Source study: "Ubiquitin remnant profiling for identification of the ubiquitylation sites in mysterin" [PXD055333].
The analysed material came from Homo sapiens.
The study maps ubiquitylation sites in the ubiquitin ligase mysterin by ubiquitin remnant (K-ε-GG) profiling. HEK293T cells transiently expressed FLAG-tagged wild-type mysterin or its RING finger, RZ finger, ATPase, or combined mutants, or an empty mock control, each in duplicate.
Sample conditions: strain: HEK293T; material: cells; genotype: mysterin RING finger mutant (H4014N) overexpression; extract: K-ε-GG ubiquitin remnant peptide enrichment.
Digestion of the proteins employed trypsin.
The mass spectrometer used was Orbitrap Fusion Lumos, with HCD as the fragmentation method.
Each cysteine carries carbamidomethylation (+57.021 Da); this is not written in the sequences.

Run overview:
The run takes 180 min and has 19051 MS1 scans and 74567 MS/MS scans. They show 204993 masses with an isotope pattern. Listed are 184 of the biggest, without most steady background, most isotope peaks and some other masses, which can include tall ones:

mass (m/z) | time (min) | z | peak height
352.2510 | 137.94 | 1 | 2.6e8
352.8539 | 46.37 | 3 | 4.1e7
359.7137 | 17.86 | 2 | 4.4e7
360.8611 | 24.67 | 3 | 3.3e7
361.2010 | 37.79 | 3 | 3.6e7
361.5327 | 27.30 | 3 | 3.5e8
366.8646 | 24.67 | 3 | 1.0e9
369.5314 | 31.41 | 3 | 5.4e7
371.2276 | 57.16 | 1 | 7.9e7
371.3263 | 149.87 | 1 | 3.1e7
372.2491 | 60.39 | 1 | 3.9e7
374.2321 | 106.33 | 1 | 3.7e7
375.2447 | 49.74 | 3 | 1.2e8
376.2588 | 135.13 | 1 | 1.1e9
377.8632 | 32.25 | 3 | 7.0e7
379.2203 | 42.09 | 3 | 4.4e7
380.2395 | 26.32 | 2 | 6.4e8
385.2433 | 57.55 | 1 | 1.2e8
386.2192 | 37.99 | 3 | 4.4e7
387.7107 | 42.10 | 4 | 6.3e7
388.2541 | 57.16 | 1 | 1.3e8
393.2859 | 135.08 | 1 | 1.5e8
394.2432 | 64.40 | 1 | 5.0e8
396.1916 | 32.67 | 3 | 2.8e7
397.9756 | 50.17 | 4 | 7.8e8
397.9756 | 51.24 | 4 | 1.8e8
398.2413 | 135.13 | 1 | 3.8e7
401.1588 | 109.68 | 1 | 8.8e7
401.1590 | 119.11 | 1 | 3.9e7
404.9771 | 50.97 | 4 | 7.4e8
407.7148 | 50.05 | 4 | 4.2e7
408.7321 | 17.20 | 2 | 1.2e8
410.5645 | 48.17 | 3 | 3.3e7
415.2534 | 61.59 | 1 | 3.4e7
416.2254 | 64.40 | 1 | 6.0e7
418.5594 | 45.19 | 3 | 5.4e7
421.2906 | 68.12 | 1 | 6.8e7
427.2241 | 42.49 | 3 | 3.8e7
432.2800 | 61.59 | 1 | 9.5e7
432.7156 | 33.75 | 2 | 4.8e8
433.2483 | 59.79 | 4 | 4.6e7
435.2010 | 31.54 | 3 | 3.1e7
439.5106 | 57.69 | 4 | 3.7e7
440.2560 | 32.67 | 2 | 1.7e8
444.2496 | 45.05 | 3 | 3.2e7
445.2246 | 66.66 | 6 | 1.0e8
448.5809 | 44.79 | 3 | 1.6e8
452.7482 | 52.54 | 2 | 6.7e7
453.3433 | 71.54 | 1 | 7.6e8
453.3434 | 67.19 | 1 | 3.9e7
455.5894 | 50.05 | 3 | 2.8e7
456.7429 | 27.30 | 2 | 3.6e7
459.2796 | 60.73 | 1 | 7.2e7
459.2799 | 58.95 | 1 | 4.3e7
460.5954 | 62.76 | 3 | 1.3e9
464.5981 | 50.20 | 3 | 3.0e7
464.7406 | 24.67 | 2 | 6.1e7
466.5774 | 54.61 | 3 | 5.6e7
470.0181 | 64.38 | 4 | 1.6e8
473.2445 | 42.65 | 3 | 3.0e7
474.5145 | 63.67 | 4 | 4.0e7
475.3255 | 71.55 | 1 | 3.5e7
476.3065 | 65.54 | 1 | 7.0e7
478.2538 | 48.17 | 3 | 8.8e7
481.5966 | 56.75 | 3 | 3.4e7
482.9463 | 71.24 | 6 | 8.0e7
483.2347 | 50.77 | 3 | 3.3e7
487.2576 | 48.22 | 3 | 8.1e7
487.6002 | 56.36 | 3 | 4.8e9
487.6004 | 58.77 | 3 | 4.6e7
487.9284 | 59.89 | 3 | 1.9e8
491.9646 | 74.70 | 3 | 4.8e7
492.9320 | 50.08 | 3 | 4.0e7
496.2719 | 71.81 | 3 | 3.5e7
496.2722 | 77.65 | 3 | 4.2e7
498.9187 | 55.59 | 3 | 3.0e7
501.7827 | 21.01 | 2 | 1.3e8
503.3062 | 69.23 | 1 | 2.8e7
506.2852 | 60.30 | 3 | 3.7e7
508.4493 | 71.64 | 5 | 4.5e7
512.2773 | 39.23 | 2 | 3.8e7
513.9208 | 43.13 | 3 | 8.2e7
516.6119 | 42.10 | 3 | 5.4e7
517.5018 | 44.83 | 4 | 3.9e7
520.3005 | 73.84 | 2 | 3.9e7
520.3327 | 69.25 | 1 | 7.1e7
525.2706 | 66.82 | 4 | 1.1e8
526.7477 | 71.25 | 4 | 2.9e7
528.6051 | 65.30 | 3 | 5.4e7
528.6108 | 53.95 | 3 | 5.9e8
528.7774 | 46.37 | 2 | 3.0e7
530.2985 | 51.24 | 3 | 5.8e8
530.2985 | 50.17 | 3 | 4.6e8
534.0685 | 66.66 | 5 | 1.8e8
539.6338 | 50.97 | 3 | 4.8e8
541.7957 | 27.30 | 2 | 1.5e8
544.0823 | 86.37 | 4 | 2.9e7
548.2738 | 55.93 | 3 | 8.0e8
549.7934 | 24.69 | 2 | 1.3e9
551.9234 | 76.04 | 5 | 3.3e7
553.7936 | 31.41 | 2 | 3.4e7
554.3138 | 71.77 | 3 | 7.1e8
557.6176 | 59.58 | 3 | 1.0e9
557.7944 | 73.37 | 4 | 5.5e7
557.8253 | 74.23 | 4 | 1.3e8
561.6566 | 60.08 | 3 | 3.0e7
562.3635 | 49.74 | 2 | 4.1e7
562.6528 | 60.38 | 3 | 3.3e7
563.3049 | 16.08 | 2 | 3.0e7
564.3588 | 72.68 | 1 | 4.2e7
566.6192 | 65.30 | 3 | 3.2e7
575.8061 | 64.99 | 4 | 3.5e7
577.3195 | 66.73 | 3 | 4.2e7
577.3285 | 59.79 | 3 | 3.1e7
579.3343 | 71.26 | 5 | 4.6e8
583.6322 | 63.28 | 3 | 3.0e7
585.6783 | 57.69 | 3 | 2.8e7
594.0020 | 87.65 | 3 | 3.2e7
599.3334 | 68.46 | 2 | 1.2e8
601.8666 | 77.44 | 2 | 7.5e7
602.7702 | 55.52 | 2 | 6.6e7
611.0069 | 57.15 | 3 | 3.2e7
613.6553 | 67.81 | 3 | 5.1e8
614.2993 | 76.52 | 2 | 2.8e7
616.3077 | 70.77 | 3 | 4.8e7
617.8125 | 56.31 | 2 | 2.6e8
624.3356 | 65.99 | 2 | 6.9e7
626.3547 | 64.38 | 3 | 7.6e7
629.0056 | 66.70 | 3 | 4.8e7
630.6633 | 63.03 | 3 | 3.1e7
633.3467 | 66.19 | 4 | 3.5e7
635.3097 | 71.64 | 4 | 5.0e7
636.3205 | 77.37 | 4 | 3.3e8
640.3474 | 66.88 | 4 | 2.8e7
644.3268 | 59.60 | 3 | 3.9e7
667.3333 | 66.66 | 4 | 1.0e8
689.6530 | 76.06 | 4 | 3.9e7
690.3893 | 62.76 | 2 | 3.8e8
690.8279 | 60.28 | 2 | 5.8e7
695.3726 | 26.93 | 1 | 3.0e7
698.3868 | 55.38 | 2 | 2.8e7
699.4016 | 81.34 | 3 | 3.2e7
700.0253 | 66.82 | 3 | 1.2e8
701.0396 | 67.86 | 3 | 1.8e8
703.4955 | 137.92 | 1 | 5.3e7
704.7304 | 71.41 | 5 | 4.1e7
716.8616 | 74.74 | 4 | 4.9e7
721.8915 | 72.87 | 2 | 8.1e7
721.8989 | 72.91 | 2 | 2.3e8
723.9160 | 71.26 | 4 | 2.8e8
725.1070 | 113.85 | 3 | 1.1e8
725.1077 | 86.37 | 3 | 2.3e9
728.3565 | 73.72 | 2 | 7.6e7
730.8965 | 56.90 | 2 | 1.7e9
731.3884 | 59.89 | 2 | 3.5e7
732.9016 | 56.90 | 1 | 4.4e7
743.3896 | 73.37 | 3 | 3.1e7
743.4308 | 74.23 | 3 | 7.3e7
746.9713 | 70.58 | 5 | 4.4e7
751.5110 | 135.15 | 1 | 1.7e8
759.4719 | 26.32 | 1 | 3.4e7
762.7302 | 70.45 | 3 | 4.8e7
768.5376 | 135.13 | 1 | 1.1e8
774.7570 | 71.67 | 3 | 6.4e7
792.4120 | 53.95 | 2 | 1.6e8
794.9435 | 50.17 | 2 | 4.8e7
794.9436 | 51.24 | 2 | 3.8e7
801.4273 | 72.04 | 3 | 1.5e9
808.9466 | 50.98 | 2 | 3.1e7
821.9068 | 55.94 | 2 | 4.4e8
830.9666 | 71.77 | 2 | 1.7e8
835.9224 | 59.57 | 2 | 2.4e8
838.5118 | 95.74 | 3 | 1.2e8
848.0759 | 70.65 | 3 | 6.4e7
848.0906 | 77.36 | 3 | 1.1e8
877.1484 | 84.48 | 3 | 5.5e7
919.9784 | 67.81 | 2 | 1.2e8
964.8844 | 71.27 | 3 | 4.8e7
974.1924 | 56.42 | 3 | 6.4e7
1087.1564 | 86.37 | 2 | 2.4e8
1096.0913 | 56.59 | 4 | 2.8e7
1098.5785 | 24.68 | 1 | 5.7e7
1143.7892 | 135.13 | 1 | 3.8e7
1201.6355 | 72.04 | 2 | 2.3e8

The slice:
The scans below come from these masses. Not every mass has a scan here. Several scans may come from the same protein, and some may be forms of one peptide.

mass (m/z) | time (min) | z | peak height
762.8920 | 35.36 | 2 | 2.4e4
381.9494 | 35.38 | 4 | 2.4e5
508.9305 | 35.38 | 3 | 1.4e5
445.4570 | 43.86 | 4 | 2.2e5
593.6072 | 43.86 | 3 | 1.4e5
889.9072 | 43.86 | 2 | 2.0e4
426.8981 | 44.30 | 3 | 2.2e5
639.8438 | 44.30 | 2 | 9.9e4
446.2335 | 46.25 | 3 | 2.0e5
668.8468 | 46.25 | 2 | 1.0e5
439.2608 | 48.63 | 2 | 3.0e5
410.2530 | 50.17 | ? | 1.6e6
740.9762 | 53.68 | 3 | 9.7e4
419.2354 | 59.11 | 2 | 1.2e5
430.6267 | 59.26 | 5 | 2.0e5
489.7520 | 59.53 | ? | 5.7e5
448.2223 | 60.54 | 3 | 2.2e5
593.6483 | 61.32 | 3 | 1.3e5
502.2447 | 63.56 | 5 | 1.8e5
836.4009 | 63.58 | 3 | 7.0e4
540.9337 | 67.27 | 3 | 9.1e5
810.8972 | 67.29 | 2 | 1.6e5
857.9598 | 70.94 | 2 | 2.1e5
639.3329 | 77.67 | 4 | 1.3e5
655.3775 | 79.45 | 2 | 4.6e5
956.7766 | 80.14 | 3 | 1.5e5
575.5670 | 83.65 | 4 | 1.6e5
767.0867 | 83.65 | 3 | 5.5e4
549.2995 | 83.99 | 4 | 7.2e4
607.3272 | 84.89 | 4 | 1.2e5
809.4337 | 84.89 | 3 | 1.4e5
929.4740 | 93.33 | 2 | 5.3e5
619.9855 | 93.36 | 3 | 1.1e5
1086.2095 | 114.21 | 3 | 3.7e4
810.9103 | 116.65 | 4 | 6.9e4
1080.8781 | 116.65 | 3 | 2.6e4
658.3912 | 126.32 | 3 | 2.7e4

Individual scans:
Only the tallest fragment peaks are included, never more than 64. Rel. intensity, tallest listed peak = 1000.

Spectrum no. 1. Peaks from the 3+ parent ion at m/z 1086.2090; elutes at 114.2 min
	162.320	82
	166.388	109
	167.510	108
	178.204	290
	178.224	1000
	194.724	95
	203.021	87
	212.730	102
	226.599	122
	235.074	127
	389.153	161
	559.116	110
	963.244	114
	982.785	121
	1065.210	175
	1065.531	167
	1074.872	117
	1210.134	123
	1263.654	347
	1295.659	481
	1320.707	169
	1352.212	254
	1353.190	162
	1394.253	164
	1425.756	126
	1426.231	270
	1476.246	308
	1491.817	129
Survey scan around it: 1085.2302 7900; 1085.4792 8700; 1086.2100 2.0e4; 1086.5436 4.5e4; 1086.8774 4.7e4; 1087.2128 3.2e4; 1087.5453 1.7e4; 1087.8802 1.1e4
Peak annotations: 1210.13 (y20(2+)), 1295.66 (y22(2+)), 1352.21 (y23(2+)), 1425.76 (y24(2+)), 1476.25 (y25(2+)), 226.60 (y3-NH3(2+)), 389.15 (b4-H2O)
What it could be:
  MSSTFIGNSTAIQELFKRISEQFTAM(+15.99)FR [speculative]
  M(+15.99)SATFIGNSTAIQELFKRISEQFTAM(+15.99)FR [speculative]
More than one peptide fits the precursor and some of the fragments.

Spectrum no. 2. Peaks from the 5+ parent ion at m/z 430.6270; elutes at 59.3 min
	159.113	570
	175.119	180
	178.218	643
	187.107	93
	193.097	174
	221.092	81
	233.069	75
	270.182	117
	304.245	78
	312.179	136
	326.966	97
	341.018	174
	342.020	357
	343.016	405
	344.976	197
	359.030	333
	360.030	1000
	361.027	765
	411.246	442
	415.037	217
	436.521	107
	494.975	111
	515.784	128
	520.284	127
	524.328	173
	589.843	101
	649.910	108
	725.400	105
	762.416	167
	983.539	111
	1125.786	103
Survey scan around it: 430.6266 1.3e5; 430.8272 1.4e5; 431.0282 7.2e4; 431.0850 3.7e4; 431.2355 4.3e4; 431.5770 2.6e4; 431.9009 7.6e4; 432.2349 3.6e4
Peak annotations: 175.12 (y1), 312.18 (y2), 411.25 (y3), 524.33 (y4), 725.40 (y6)
What it could be:
  IGYSFK(+114.04)KDEIENSIVHR [tentative]
  IGYSFKK(+114.04)DEIENSIVHR [tentative]
The peaks do not settle the modification site.
From: U3 small nucleolar RNA-associated protein 6 homolog (UTP6, Q9NYH9)

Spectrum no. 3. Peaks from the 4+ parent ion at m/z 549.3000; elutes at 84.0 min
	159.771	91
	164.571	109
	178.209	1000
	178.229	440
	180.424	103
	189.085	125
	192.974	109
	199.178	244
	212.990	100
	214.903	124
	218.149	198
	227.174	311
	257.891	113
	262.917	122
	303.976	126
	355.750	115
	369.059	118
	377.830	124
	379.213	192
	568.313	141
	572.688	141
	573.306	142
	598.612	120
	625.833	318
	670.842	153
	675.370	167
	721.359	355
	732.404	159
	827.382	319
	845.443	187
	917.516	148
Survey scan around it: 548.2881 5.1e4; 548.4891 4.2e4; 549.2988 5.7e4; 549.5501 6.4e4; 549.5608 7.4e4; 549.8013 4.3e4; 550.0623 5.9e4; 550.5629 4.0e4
Peak annotations: 218.15 (y2), 917.52 (y8), 568.31 (y10(2+)), 379.21 (y10(3+)), 625.83 (y11(2+)), 675.37 (y12(2+)), 732.40 (y13(2+)), 845.44 (b6)
What it could be:
  LK(+114.04)DLFNVDAFKLESLEAK [good]
From: Kinetochore protein NDC80 homolog (NDC80, O14777)

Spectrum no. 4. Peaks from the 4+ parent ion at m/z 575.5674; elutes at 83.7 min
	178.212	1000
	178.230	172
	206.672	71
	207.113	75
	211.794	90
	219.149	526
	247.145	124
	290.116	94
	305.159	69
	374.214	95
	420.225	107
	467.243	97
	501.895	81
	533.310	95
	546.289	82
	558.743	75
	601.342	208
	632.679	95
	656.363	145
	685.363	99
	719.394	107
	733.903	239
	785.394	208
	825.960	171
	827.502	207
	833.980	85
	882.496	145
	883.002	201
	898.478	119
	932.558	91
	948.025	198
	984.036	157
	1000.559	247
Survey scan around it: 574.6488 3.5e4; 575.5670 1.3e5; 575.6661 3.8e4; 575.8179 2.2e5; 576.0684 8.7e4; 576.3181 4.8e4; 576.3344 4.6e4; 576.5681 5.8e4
Peak annotations: 420.23 (y4), 533.31 (y5), 719.39 (y6), 1000.56 (y9), 733.90 (y13(2+)), 825.96 (y15(2+)), 882.50 (y16(2+)), 948.03 (y17(2+)), 247.15 (b2), 656.36 (y12-H2O(2+)), 219.15 (a2), 290.12 (internal-SAM), 883.00 (y16(2+) 13C)
What it could be:
  VFSAMLAIHSNKPALWIMAAK [good]
From: U3 small nucleolar RNA-associated protein 6 homolog (UTP6, Q9NYH9)

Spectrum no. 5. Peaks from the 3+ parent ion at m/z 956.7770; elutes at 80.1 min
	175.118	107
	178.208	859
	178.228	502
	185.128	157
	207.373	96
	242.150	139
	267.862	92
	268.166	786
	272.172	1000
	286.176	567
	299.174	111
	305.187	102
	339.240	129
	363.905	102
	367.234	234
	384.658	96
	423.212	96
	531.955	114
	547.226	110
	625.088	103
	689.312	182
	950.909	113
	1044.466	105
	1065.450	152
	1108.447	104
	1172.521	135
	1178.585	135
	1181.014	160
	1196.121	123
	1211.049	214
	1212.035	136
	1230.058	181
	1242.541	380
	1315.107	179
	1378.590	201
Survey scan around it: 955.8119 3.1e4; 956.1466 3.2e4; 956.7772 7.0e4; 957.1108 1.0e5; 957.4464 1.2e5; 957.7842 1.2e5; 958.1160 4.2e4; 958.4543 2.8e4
Peak annotations: 175.12 (y1), 272.17 (y2), 547.23 (y4), 689.31 (y6), 1378.59 (y11), 1242.54 (y20(2+)), 185.13 (b2), 286.18 (b3), 268.17 (b3-H2O), 367.23 (b4-H2O)
What it could be:
  ALTVPELTQQM(+15.99)FDAK(+114.04)NMMAACDPR [speculative]
  ALTVPELTQQMFDAK(+114.04)NM(+15.99)MAACDPR [speculative]
  ALTVPELTQQMFDAK(+114.04)NMM(+15.99)AACDPR [speculative]
The peaks do not settle the modification site.
From: Tubulin beta-4B chain (TUBB4B, P68371) (or a close relative)

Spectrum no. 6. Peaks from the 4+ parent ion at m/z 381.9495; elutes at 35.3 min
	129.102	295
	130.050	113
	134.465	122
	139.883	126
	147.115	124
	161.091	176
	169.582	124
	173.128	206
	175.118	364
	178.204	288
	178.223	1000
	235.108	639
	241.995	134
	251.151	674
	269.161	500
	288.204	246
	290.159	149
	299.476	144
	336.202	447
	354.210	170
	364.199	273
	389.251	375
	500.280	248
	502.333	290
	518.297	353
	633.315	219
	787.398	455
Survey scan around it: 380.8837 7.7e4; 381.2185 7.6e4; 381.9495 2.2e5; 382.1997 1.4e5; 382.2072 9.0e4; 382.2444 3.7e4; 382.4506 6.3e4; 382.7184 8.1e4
Peak annotations: 175.12 (y1), 288.20 (y2), 389.25 (y3), 518.30 (y4), 633.32 (y5), 787.40 (y7), 500.28 (y4-H2O), 173.13 (a2)
What it could be:
  VTSAHK(+114.04)GPDETLR [firm]
From: Bifunctional phosphoribosylaminoimidazole carboxylase/phosphoribosylaminoimidazole succinocarboxamide synthetase (PAICS, P22234)

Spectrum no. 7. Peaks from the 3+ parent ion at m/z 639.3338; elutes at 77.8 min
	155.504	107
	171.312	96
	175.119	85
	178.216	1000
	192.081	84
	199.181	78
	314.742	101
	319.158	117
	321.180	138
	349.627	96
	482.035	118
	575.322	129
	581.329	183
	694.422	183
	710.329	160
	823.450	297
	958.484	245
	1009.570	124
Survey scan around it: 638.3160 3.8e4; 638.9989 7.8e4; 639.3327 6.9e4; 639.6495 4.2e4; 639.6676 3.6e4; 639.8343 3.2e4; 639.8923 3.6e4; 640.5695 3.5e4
Peak annotations: 321.18 (y3), 581.33 (y5), 694.42 (y6), 823.45 (y7), 1009.57 (y9)
What it could be:
  SGGFIK(+114.04)DSSVELFLSSK isolated at M+1 [good]
From: RNA-binding protein 12B (RBM12B, Q8IXT5)

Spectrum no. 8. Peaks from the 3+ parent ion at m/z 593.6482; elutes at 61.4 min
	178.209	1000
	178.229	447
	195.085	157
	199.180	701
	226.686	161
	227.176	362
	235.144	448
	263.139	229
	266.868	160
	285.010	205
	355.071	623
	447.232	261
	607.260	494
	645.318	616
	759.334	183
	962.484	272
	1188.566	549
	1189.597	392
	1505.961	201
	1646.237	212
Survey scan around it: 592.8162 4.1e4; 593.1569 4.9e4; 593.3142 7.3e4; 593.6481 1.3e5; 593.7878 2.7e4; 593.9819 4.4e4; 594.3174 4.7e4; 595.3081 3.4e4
Peak annotations: 447.23 (y4), 607.26 (y5), 962.48 (y7), 645.32 (y10(2+)), 227.18 (b2), 199.18 (a2), 235.14 (internal-YV-CO), 263.14 (internal-YV)
What it could be:
  LLYVTPEK(+114.04)ICASNR isolated at M+1 [good]
From: RecQ-like DNA helicase BLM (BLM, P54132)

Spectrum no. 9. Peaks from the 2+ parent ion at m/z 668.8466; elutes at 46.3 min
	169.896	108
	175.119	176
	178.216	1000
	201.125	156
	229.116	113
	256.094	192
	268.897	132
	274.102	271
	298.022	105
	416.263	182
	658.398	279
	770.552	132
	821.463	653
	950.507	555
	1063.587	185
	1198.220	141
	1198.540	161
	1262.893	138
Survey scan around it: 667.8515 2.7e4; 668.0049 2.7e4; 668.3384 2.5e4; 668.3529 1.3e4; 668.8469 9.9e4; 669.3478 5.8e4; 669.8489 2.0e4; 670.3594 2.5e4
Peak annotations: 175.12 (y1), 416.26 (y3), 658.40 (y4), 821.46 (y5), 950.51 (y6), 1063.59 (y7), 274.10 (b3), 256.09 (b3-H2O), 201.13 (internal-DL-CO), 229.12 (internal-DL)
What it could be:
  ASDLEYK(+114.04)IQR [firm]
From: U3 small nucleolar RNA-associated protein 6 homolog (UTP6, Q9NYH9)

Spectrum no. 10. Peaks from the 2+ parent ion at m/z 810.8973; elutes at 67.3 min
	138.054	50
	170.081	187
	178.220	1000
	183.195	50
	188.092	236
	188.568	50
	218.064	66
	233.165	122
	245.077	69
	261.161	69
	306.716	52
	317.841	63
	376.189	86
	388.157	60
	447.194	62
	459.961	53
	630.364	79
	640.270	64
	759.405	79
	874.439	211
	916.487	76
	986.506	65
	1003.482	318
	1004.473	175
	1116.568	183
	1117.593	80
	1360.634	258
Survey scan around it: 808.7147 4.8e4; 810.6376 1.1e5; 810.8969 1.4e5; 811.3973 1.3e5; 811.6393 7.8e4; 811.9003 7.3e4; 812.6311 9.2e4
Peak annotations: 630.36 (y5), 759.41 (y6), 874.44 (y7), 1003.48 (y8), 1116.57 (y9), 1360.63 (y11), 261.16 (b2), 376.19 (b3), 233.17 (a2)
What it could be:
  FLDELEDEAK(+114.04)AAR [firm]
From: Cytochrome c oxidase assembly factor 3 homolog, mitochondrial (COA3, Q9Y2R0)

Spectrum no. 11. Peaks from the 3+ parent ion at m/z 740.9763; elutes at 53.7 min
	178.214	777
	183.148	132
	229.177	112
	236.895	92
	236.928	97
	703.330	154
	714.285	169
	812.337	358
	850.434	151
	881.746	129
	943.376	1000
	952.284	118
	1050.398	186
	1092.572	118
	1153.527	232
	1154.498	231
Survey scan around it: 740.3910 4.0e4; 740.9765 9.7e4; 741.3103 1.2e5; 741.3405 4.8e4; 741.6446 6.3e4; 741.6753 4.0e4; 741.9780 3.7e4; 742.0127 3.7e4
Peak annotations: 812.34 (y6), 943.38 (y7), 1153.53 (y9), 1050.40 (b8-H2O)
What it could be:
  ETM(+15.99)CSSK(+114.04)NPIMSQCFDR [tentative]
From: Unconventional myosin-Ic (MYO1C, O00159), if the peptide is right

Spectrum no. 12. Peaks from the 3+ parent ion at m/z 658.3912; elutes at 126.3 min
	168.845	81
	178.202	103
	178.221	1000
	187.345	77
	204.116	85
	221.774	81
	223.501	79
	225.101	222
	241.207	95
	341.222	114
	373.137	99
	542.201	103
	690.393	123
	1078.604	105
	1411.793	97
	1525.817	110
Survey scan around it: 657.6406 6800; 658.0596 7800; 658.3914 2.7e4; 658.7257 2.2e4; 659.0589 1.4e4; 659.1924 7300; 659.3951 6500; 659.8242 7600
Peak annotations: 690.39 (y6), 1078.60 (y10), 341.22 (b4)
What it could be:
  VGLAVVGSVLGAFLTFPGLR [tentative]
From: Transmembrane protein 161A (TMEM161A, Q9NX61), if the peptide is right

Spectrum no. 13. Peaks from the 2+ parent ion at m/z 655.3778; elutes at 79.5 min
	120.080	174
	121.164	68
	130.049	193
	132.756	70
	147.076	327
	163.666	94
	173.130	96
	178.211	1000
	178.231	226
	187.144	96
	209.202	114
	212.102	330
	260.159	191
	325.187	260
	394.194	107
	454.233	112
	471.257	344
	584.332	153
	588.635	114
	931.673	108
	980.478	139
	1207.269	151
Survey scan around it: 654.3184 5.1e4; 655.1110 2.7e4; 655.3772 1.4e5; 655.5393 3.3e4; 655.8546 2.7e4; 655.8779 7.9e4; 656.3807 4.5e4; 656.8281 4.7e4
Peak annotations: no ion series assigned
What it could be: unknown

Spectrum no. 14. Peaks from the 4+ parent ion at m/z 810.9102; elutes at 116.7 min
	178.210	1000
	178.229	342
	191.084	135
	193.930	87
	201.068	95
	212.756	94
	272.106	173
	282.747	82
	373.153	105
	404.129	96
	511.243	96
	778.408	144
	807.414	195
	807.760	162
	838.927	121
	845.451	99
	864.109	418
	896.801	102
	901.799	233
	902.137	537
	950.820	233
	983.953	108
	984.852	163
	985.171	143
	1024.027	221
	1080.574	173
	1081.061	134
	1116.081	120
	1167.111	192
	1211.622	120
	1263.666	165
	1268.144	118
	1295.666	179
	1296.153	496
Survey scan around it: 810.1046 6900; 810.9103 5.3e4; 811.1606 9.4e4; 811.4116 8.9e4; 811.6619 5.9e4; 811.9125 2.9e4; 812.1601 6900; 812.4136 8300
Peak annotations: 838.93 (y13(2+)), 1024.03 (y16(2+)), 1080.57 (y17(2+)), 1116.08 (y18(2+)), 1295.67 (y22(2+)), 864.11 (y22(3+)), 901.80 (y23(3+)), 950.82 (y24(3+)), 1263.67 (y22-CH4SO(2+)), 201.07 (b2-H2O), 272.11 (b3-H2O), 373.15 (b4-H2O), 191.08 (a2), 902.14 (y23(3+) 13C)
What it could be:
  MSATFIGNSTAIQELFKRISEQFTAM(+15.99)FR [good]
From: Tubulin beta-4B chain (TUBB4B, P68371) (or a close relative)

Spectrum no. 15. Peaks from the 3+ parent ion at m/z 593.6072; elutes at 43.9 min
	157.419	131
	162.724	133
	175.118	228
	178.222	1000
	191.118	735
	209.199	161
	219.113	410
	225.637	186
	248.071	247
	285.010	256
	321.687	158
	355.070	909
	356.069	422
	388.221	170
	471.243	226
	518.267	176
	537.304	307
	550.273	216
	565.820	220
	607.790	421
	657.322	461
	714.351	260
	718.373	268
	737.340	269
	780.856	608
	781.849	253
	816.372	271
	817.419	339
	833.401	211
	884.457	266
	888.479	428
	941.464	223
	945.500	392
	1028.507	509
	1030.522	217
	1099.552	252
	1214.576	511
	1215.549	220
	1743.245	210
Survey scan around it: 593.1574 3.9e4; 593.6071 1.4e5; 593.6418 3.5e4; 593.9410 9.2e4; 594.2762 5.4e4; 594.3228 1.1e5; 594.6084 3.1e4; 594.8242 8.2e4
Peak annotations: 175.12 (y1), 714.35 (y4), 884.46 (y6), 941.46 (y7), 471.24 (y7(2+)), 1028.51 (y8), 1099.55 (y9), 550.27 (y9(2+)), 1214.58 (y10), 607.79 (y10(2+)), 657.32 (y11(2+)), 737.34 (y12(2+)), 780.86 (y13(2+)), 816.37 (y14(2+)), 219.11 (b2), 191.12 (a2), 248.07 (internal-SC)
What it could be:
  FASCVDASGGLK(+114.04)CHR [firm]
From: RNA-binding protein 12B (RBM12B, Q8IXT5)

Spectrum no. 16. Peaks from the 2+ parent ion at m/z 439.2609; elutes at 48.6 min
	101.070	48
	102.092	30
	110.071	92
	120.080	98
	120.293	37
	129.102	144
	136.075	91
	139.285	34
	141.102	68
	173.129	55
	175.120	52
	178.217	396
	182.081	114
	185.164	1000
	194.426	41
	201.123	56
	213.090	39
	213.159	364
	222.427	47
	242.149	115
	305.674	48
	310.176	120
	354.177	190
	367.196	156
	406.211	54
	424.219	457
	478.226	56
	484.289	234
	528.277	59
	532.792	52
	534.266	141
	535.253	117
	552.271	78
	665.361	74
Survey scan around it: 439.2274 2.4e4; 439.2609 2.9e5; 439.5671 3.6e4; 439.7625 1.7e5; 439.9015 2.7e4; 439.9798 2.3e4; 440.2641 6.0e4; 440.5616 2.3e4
Peak annotations: no ion series assigned
What it could be: no reliable match

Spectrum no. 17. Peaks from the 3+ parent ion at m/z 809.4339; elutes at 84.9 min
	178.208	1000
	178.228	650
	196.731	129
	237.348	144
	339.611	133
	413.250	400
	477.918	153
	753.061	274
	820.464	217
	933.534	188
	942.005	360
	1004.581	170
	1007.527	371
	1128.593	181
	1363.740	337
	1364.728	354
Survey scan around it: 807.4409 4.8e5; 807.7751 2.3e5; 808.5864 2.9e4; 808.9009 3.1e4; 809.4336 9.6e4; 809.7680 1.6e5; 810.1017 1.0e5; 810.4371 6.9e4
Peak annotations: 820.46 (y6), 933.53 (y7), 1004.58 (y8), 1363.74 (y12), 942.01 (y17(2+)), 1007.53 (y18(2+)), 1128.59 (y19(2+)), 413.25 (b3)
What it could be:
  GLK(+114.04)MSATFIGNSTAIQELFKR [good]
From: Tubulin beta-4B chain (TUBB4B, P68371) (or a close relative)

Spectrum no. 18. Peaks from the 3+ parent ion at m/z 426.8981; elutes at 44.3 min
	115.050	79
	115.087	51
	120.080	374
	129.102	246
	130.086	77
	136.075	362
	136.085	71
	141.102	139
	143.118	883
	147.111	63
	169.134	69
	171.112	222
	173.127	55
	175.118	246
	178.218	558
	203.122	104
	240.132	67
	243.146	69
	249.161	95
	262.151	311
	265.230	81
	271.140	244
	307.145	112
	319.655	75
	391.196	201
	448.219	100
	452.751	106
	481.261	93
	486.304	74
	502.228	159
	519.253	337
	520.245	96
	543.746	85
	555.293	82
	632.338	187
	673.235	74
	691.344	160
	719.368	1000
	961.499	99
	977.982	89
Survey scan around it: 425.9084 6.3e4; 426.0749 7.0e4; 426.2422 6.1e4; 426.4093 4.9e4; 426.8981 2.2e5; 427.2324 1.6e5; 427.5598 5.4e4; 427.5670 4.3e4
Peak annotations: 175.12 (y1), 262.15 (y2), 391.20 (y3), 519.25 (y4), 632.34 (y5), 719.37 (y6), 961.50 (y7), 481.26 (y7(2+)), 171.11 (b2), 502.23 (y4-NH3), 143.12 (a2), 120.08 (immonium F)
What it could be:
  AVFK(+114.04)SLQESR [firm]
From: U3 small nucleolar RNA-associated protein 6 homolog (UTP6, Q9NYH9)

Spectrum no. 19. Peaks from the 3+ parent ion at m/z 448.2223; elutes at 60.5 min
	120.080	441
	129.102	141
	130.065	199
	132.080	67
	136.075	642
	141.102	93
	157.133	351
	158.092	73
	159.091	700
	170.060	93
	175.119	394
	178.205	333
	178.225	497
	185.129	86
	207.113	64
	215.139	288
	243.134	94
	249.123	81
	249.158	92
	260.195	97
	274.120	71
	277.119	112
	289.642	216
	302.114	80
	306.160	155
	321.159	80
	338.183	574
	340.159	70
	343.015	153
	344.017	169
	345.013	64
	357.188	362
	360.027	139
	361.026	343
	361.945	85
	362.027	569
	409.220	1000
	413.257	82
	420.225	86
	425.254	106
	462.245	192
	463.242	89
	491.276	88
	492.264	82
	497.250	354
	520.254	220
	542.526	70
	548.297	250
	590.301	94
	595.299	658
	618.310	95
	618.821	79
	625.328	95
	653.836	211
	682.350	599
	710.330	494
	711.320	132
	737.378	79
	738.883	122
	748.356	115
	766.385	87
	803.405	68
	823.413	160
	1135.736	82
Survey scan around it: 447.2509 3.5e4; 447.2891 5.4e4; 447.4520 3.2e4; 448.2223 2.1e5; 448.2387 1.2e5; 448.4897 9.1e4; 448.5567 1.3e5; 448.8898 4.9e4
Peak annotations: 175.12 (y1), 338.18 (y2), 409.22 (y3), 595.30 (y4), 710.33 (y5), 823.41 (y6), 357.19 (b2), 520.25 (b3), 748.36 (b5), 158.09 (y1-NH3), 321.16 (y2-NH3), 289.64 (y4-NH3(2+)), 340.16 (b2-NH3), 492.26 (a3), 274.12 (internal-DW-CO), 302.11 (internal-DW), 136.08 (immonium Y), 159.09 (immonium W)
What it could be:
  NK(+114.04)YLDWAYR [firm]
From: U3 small nucleolar RNA-associated protein 6 homolog (UTP6, Q9NYH9)

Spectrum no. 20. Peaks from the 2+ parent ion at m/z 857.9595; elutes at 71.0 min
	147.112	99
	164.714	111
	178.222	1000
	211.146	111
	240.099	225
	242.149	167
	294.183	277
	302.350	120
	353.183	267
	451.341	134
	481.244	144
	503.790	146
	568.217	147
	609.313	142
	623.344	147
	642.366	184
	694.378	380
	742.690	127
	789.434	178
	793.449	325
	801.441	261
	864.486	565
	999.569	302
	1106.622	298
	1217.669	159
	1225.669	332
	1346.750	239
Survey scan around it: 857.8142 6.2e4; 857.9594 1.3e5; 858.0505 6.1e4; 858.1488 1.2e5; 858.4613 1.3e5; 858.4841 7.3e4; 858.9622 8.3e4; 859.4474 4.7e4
Peak annotations: 147.11 (y1), 294.18 (y2), 623.34 (y5), 694.38 (y6), 793.45 (y7), 864.49 (y8), 1106.62 (y9), 240.10 (b2), 353.18 (b3), 481.24 (b4), 1217.67 (y10-NH3), 242.15 (internal-QL)
What it could be:
  (-17.03)-QQLQQK(+114.04)AVASEIFK [firm]
From: Unconventional myosin-Ic (MYO1C, O00159)

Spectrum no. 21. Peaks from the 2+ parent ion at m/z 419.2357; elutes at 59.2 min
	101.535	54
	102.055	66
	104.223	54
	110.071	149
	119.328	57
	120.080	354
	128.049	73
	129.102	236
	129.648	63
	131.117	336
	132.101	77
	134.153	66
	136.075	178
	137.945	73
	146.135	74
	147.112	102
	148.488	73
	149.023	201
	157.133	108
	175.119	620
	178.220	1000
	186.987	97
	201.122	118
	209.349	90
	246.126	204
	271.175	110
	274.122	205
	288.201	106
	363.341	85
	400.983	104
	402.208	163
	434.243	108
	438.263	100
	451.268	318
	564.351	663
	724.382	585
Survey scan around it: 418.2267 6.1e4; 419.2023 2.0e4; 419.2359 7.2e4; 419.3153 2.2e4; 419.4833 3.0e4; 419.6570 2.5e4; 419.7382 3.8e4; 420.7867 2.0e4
Peak annotations: no ion series assigned
What it could be: no confident match

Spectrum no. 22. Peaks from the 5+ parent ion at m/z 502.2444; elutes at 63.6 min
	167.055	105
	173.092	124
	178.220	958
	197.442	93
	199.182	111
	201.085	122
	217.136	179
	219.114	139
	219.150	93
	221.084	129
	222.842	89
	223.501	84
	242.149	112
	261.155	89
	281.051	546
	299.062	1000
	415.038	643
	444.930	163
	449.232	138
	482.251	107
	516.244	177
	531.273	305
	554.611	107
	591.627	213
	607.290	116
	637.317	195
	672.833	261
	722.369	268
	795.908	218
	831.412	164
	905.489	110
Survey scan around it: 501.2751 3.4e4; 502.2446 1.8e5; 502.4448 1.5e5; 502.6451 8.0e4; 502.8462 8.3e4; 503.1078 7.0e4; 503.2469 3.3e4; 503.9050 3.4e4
Peak annotations: 516.24 (y9(2+)), 637.32 (y10(2+)), 672.83 (y11(2+)), 722.37 (y12(2+)), 795.91 (y13(2+)), 831.41 (y14(2+)), 554.61 (y14(3+)), 217.14 (a2)
What it could be:
  MLQGESAEAFVAK(+114.04)HAMHQTGHL [good]
From: U3 small nucleolar RNA-associated protein 6 homolog (UTP6, Q9NYH9)

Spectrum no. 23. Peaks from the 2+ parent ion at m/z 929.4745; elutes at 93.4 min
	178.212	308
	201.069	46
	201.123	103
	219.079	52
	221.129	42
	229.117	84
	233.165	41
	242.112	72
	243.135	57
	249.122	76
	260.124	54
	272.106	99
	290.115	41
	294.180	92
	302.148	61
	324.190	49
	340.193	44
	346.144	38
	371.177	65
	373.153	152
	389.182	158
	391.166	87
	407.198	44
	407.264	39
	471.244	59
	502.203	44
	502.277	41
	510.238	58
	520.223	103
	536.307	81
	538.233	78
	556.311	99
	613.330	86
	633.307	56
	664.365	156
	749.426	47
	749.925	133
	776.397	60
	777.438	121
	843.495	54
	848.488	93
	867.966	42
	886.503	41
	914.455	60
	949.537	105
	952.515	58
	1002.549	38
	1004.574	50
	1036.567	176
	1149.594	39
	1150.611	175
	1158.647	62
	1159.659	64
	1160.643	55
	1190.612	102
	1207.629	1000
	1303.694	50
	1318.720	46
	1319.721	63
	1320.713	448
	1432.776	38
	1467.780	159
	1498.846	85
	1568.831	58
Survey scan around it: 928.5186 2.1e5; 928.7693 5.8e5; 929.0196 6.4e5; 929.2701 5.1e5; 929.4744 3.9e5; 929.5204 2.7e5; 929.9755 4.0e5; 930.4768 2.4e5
Peak annotations: 294.18 (y2), 407.26 (y3), 536.31 (y4), 664.37 (y5), 777.44 (y6), 848.49 (y7), 949.54 (y8), 1036.57 (y9), 1150.61 (y10), 1207.63 (y11), 1320.71 (y12), 1467.78 (y13), 1568.83 (y14), 219.08 (b2), 290.12 (b3), 391.17 (b4), 538.23 (b5), 1190.61 (y11-NH3), 1303.69 (y12-NH3), 776.40 (y14-NH3(2+)), 201.07 (b2-H2O), 272.11 (b3-H2O), 373.15 (b4-H2O), 520.22 (b5-H2O), 633.31 (b6-H2O), 510.24 (a5), 221.13 (internal-TF-CO), 242.11 (internal-SAT-H2O), 243.14 (internal-EL), 249.12 (internal-TF), 260.12 (internal-SAT)
What it could be:
  MSATFIGNSTAIQELFK [good]
From: Tubulin beta-4B chain (TUBB4B, P68371) (or a close relative)

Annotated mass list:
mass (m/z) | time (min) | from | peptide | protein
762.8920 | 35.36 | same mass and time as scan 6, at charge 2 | VTSAHK(+114.04)GPDETLR | PAICS
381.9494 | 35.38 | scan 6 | VTSAHK(+114.04)GPDETLR | PAICS
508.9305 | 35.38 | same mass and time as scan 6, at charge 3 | VTSAHK(+114.04)GPDETLR | PAICS
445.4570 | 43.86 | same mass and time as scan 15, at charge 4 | FASCVDASGGLK(+114.04)CHR | RBM12B
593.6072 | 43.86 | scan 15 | FASCVDASGGLK(+114.04)CHR | RBM12B
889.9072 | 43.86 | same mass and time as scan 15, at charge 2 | FASCVDASGGLK(+114.04)CHR | RBM12B
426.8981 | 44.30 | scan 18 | AVFK(+114.04)SLQESR | UTP6
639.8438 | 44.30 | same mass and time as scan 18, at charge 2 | AVFK(+114.04)SLQESR | UTP6
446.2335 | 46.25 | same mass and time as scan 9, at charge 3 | ASDLEYK(+114.04)IQR | UTP6
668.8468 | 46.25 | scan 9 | ASDLEYK(+114.04)IQR | UTP6
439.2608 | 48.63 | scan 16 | unlabelled | -
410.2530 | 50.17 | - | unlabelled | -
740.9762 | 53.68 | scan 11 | ETM(+15.99)CSSK(+114.04)NPIMSQCFDR (uncertain) | MYO1C, if the peptide is right
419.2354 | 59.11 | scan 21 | unlabelled | -
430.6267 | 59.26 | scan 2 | IGYSFK(+114.04)KDEIENSIVHR (site uncertain) | UTP6
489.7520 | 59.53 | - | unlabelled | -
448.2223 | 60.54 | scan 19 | NK(+114.04)YLDWAYR | UTP6
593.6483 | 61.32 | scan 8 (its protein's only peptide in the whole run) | LLYVTPEK(+114.04)ICASNR isolated at M+1 | BLM (rests on one peptide)
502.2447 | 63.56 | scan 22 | MLQGESAEAFVAK(+114.04)HAMHQTGHL | UTP6
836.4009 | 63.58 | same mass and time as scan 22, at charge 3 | MLQGESAEAFVAK(+114.04)HAMHQTGHL | UTP6
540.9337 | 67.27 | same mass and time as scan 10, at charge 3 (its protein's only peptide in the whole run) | FLDELEDEAK(+114.04)AAR | COA3 (rests on one peptide)
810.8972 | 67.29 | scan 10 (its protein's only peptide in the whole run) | FLDELEDEAK(+114.04)AAR | COA3 (rests on one peptide)
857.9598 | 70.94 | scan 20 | (-17.03)-QQLQQK(+114.04)AVASEIFK | MYO1C
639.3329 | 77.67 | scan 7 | SGGFIK(+114.04)DSSVELFLSSK isolated at M+1 | RBM12B
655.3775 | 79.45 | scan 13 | unlabelled | -
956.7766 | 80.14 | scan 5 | ALTVPELTQQM(+15.99)FDAK(+114.04)NMMAACDPR (site uncertain) | TUBB4B (or a close relative)
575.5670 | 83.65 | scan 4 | VFSAMLAIHSNKPALWIMAAK | UTP6
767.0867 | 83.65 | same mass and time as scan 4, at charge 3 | VFSAMLAIHSNKPALWIMAAK | UTP6
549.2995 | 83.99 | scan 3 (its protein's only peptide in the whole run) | LK(+114.04)DLFNVDAFKLESLEAK | NDC80 (rests on one peptide)
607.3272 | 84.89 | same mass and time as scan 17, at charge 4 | GLK(+114.04)MSATFIGNSTAIQELFKR | TUBB4B (or a close relative)
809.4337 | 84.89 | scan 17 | GLK(+114.04)MSATFIGNSTAIQELFKR | TUBB4B (or a close relative)
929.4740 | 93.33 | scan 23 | MSATFIGNSTAIQELFK | TUBB4B (or a close relative)
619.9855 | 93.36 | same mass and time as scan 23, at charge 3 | MSATFIGNSTAIQELFK | TUBB4B (or a close relative)
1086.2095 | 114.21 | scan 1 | MSSTFIGNSTAIQELFKRISEQFTAM(+15.99)FR (only a guess) | -
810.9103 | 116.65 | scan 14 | MSATFIGNSTAIQELFKRISEQFTAM(+15.99)FR | TUBB4B (or a close relative)
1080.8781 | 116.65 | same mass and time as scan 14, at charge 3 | MSATFIGNSTAIQELFKRISEQFTAM(+15.99)FR | TUBB4B (or a close relative)
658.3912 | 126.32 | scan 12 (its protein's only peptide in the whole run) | VGLAVVGSVLGAFLTFPGLR (uncertain) | TMEM161A, if the peptide is right (rests on one peptide)

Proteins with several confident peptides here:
- Scans 2, 4, 9, 18, 19 and 22: 6 peptides of U3 small nucleolar RNA-associated protein 6 homolog (UTP6, Q9NYH9). These scans cover residues 37-46, 75-91, 129-149, 478-486, 495-504 and 576-597 of its 597 residues.
- Scans 5, 14, 17 and 23: 4 peptides of Tubulin beta-4B chain (TUBB4B, P68371). These scans cover residues 283-306 and 360-390 of its 445 residues. Each could also come from a close relative.
- Scans 7 and 15: 2 peptides of RNA-binding protein 12B (RBM12B, Q8IXT5). These scans cover residues 60-76 and 201-215 of its 1001 residues.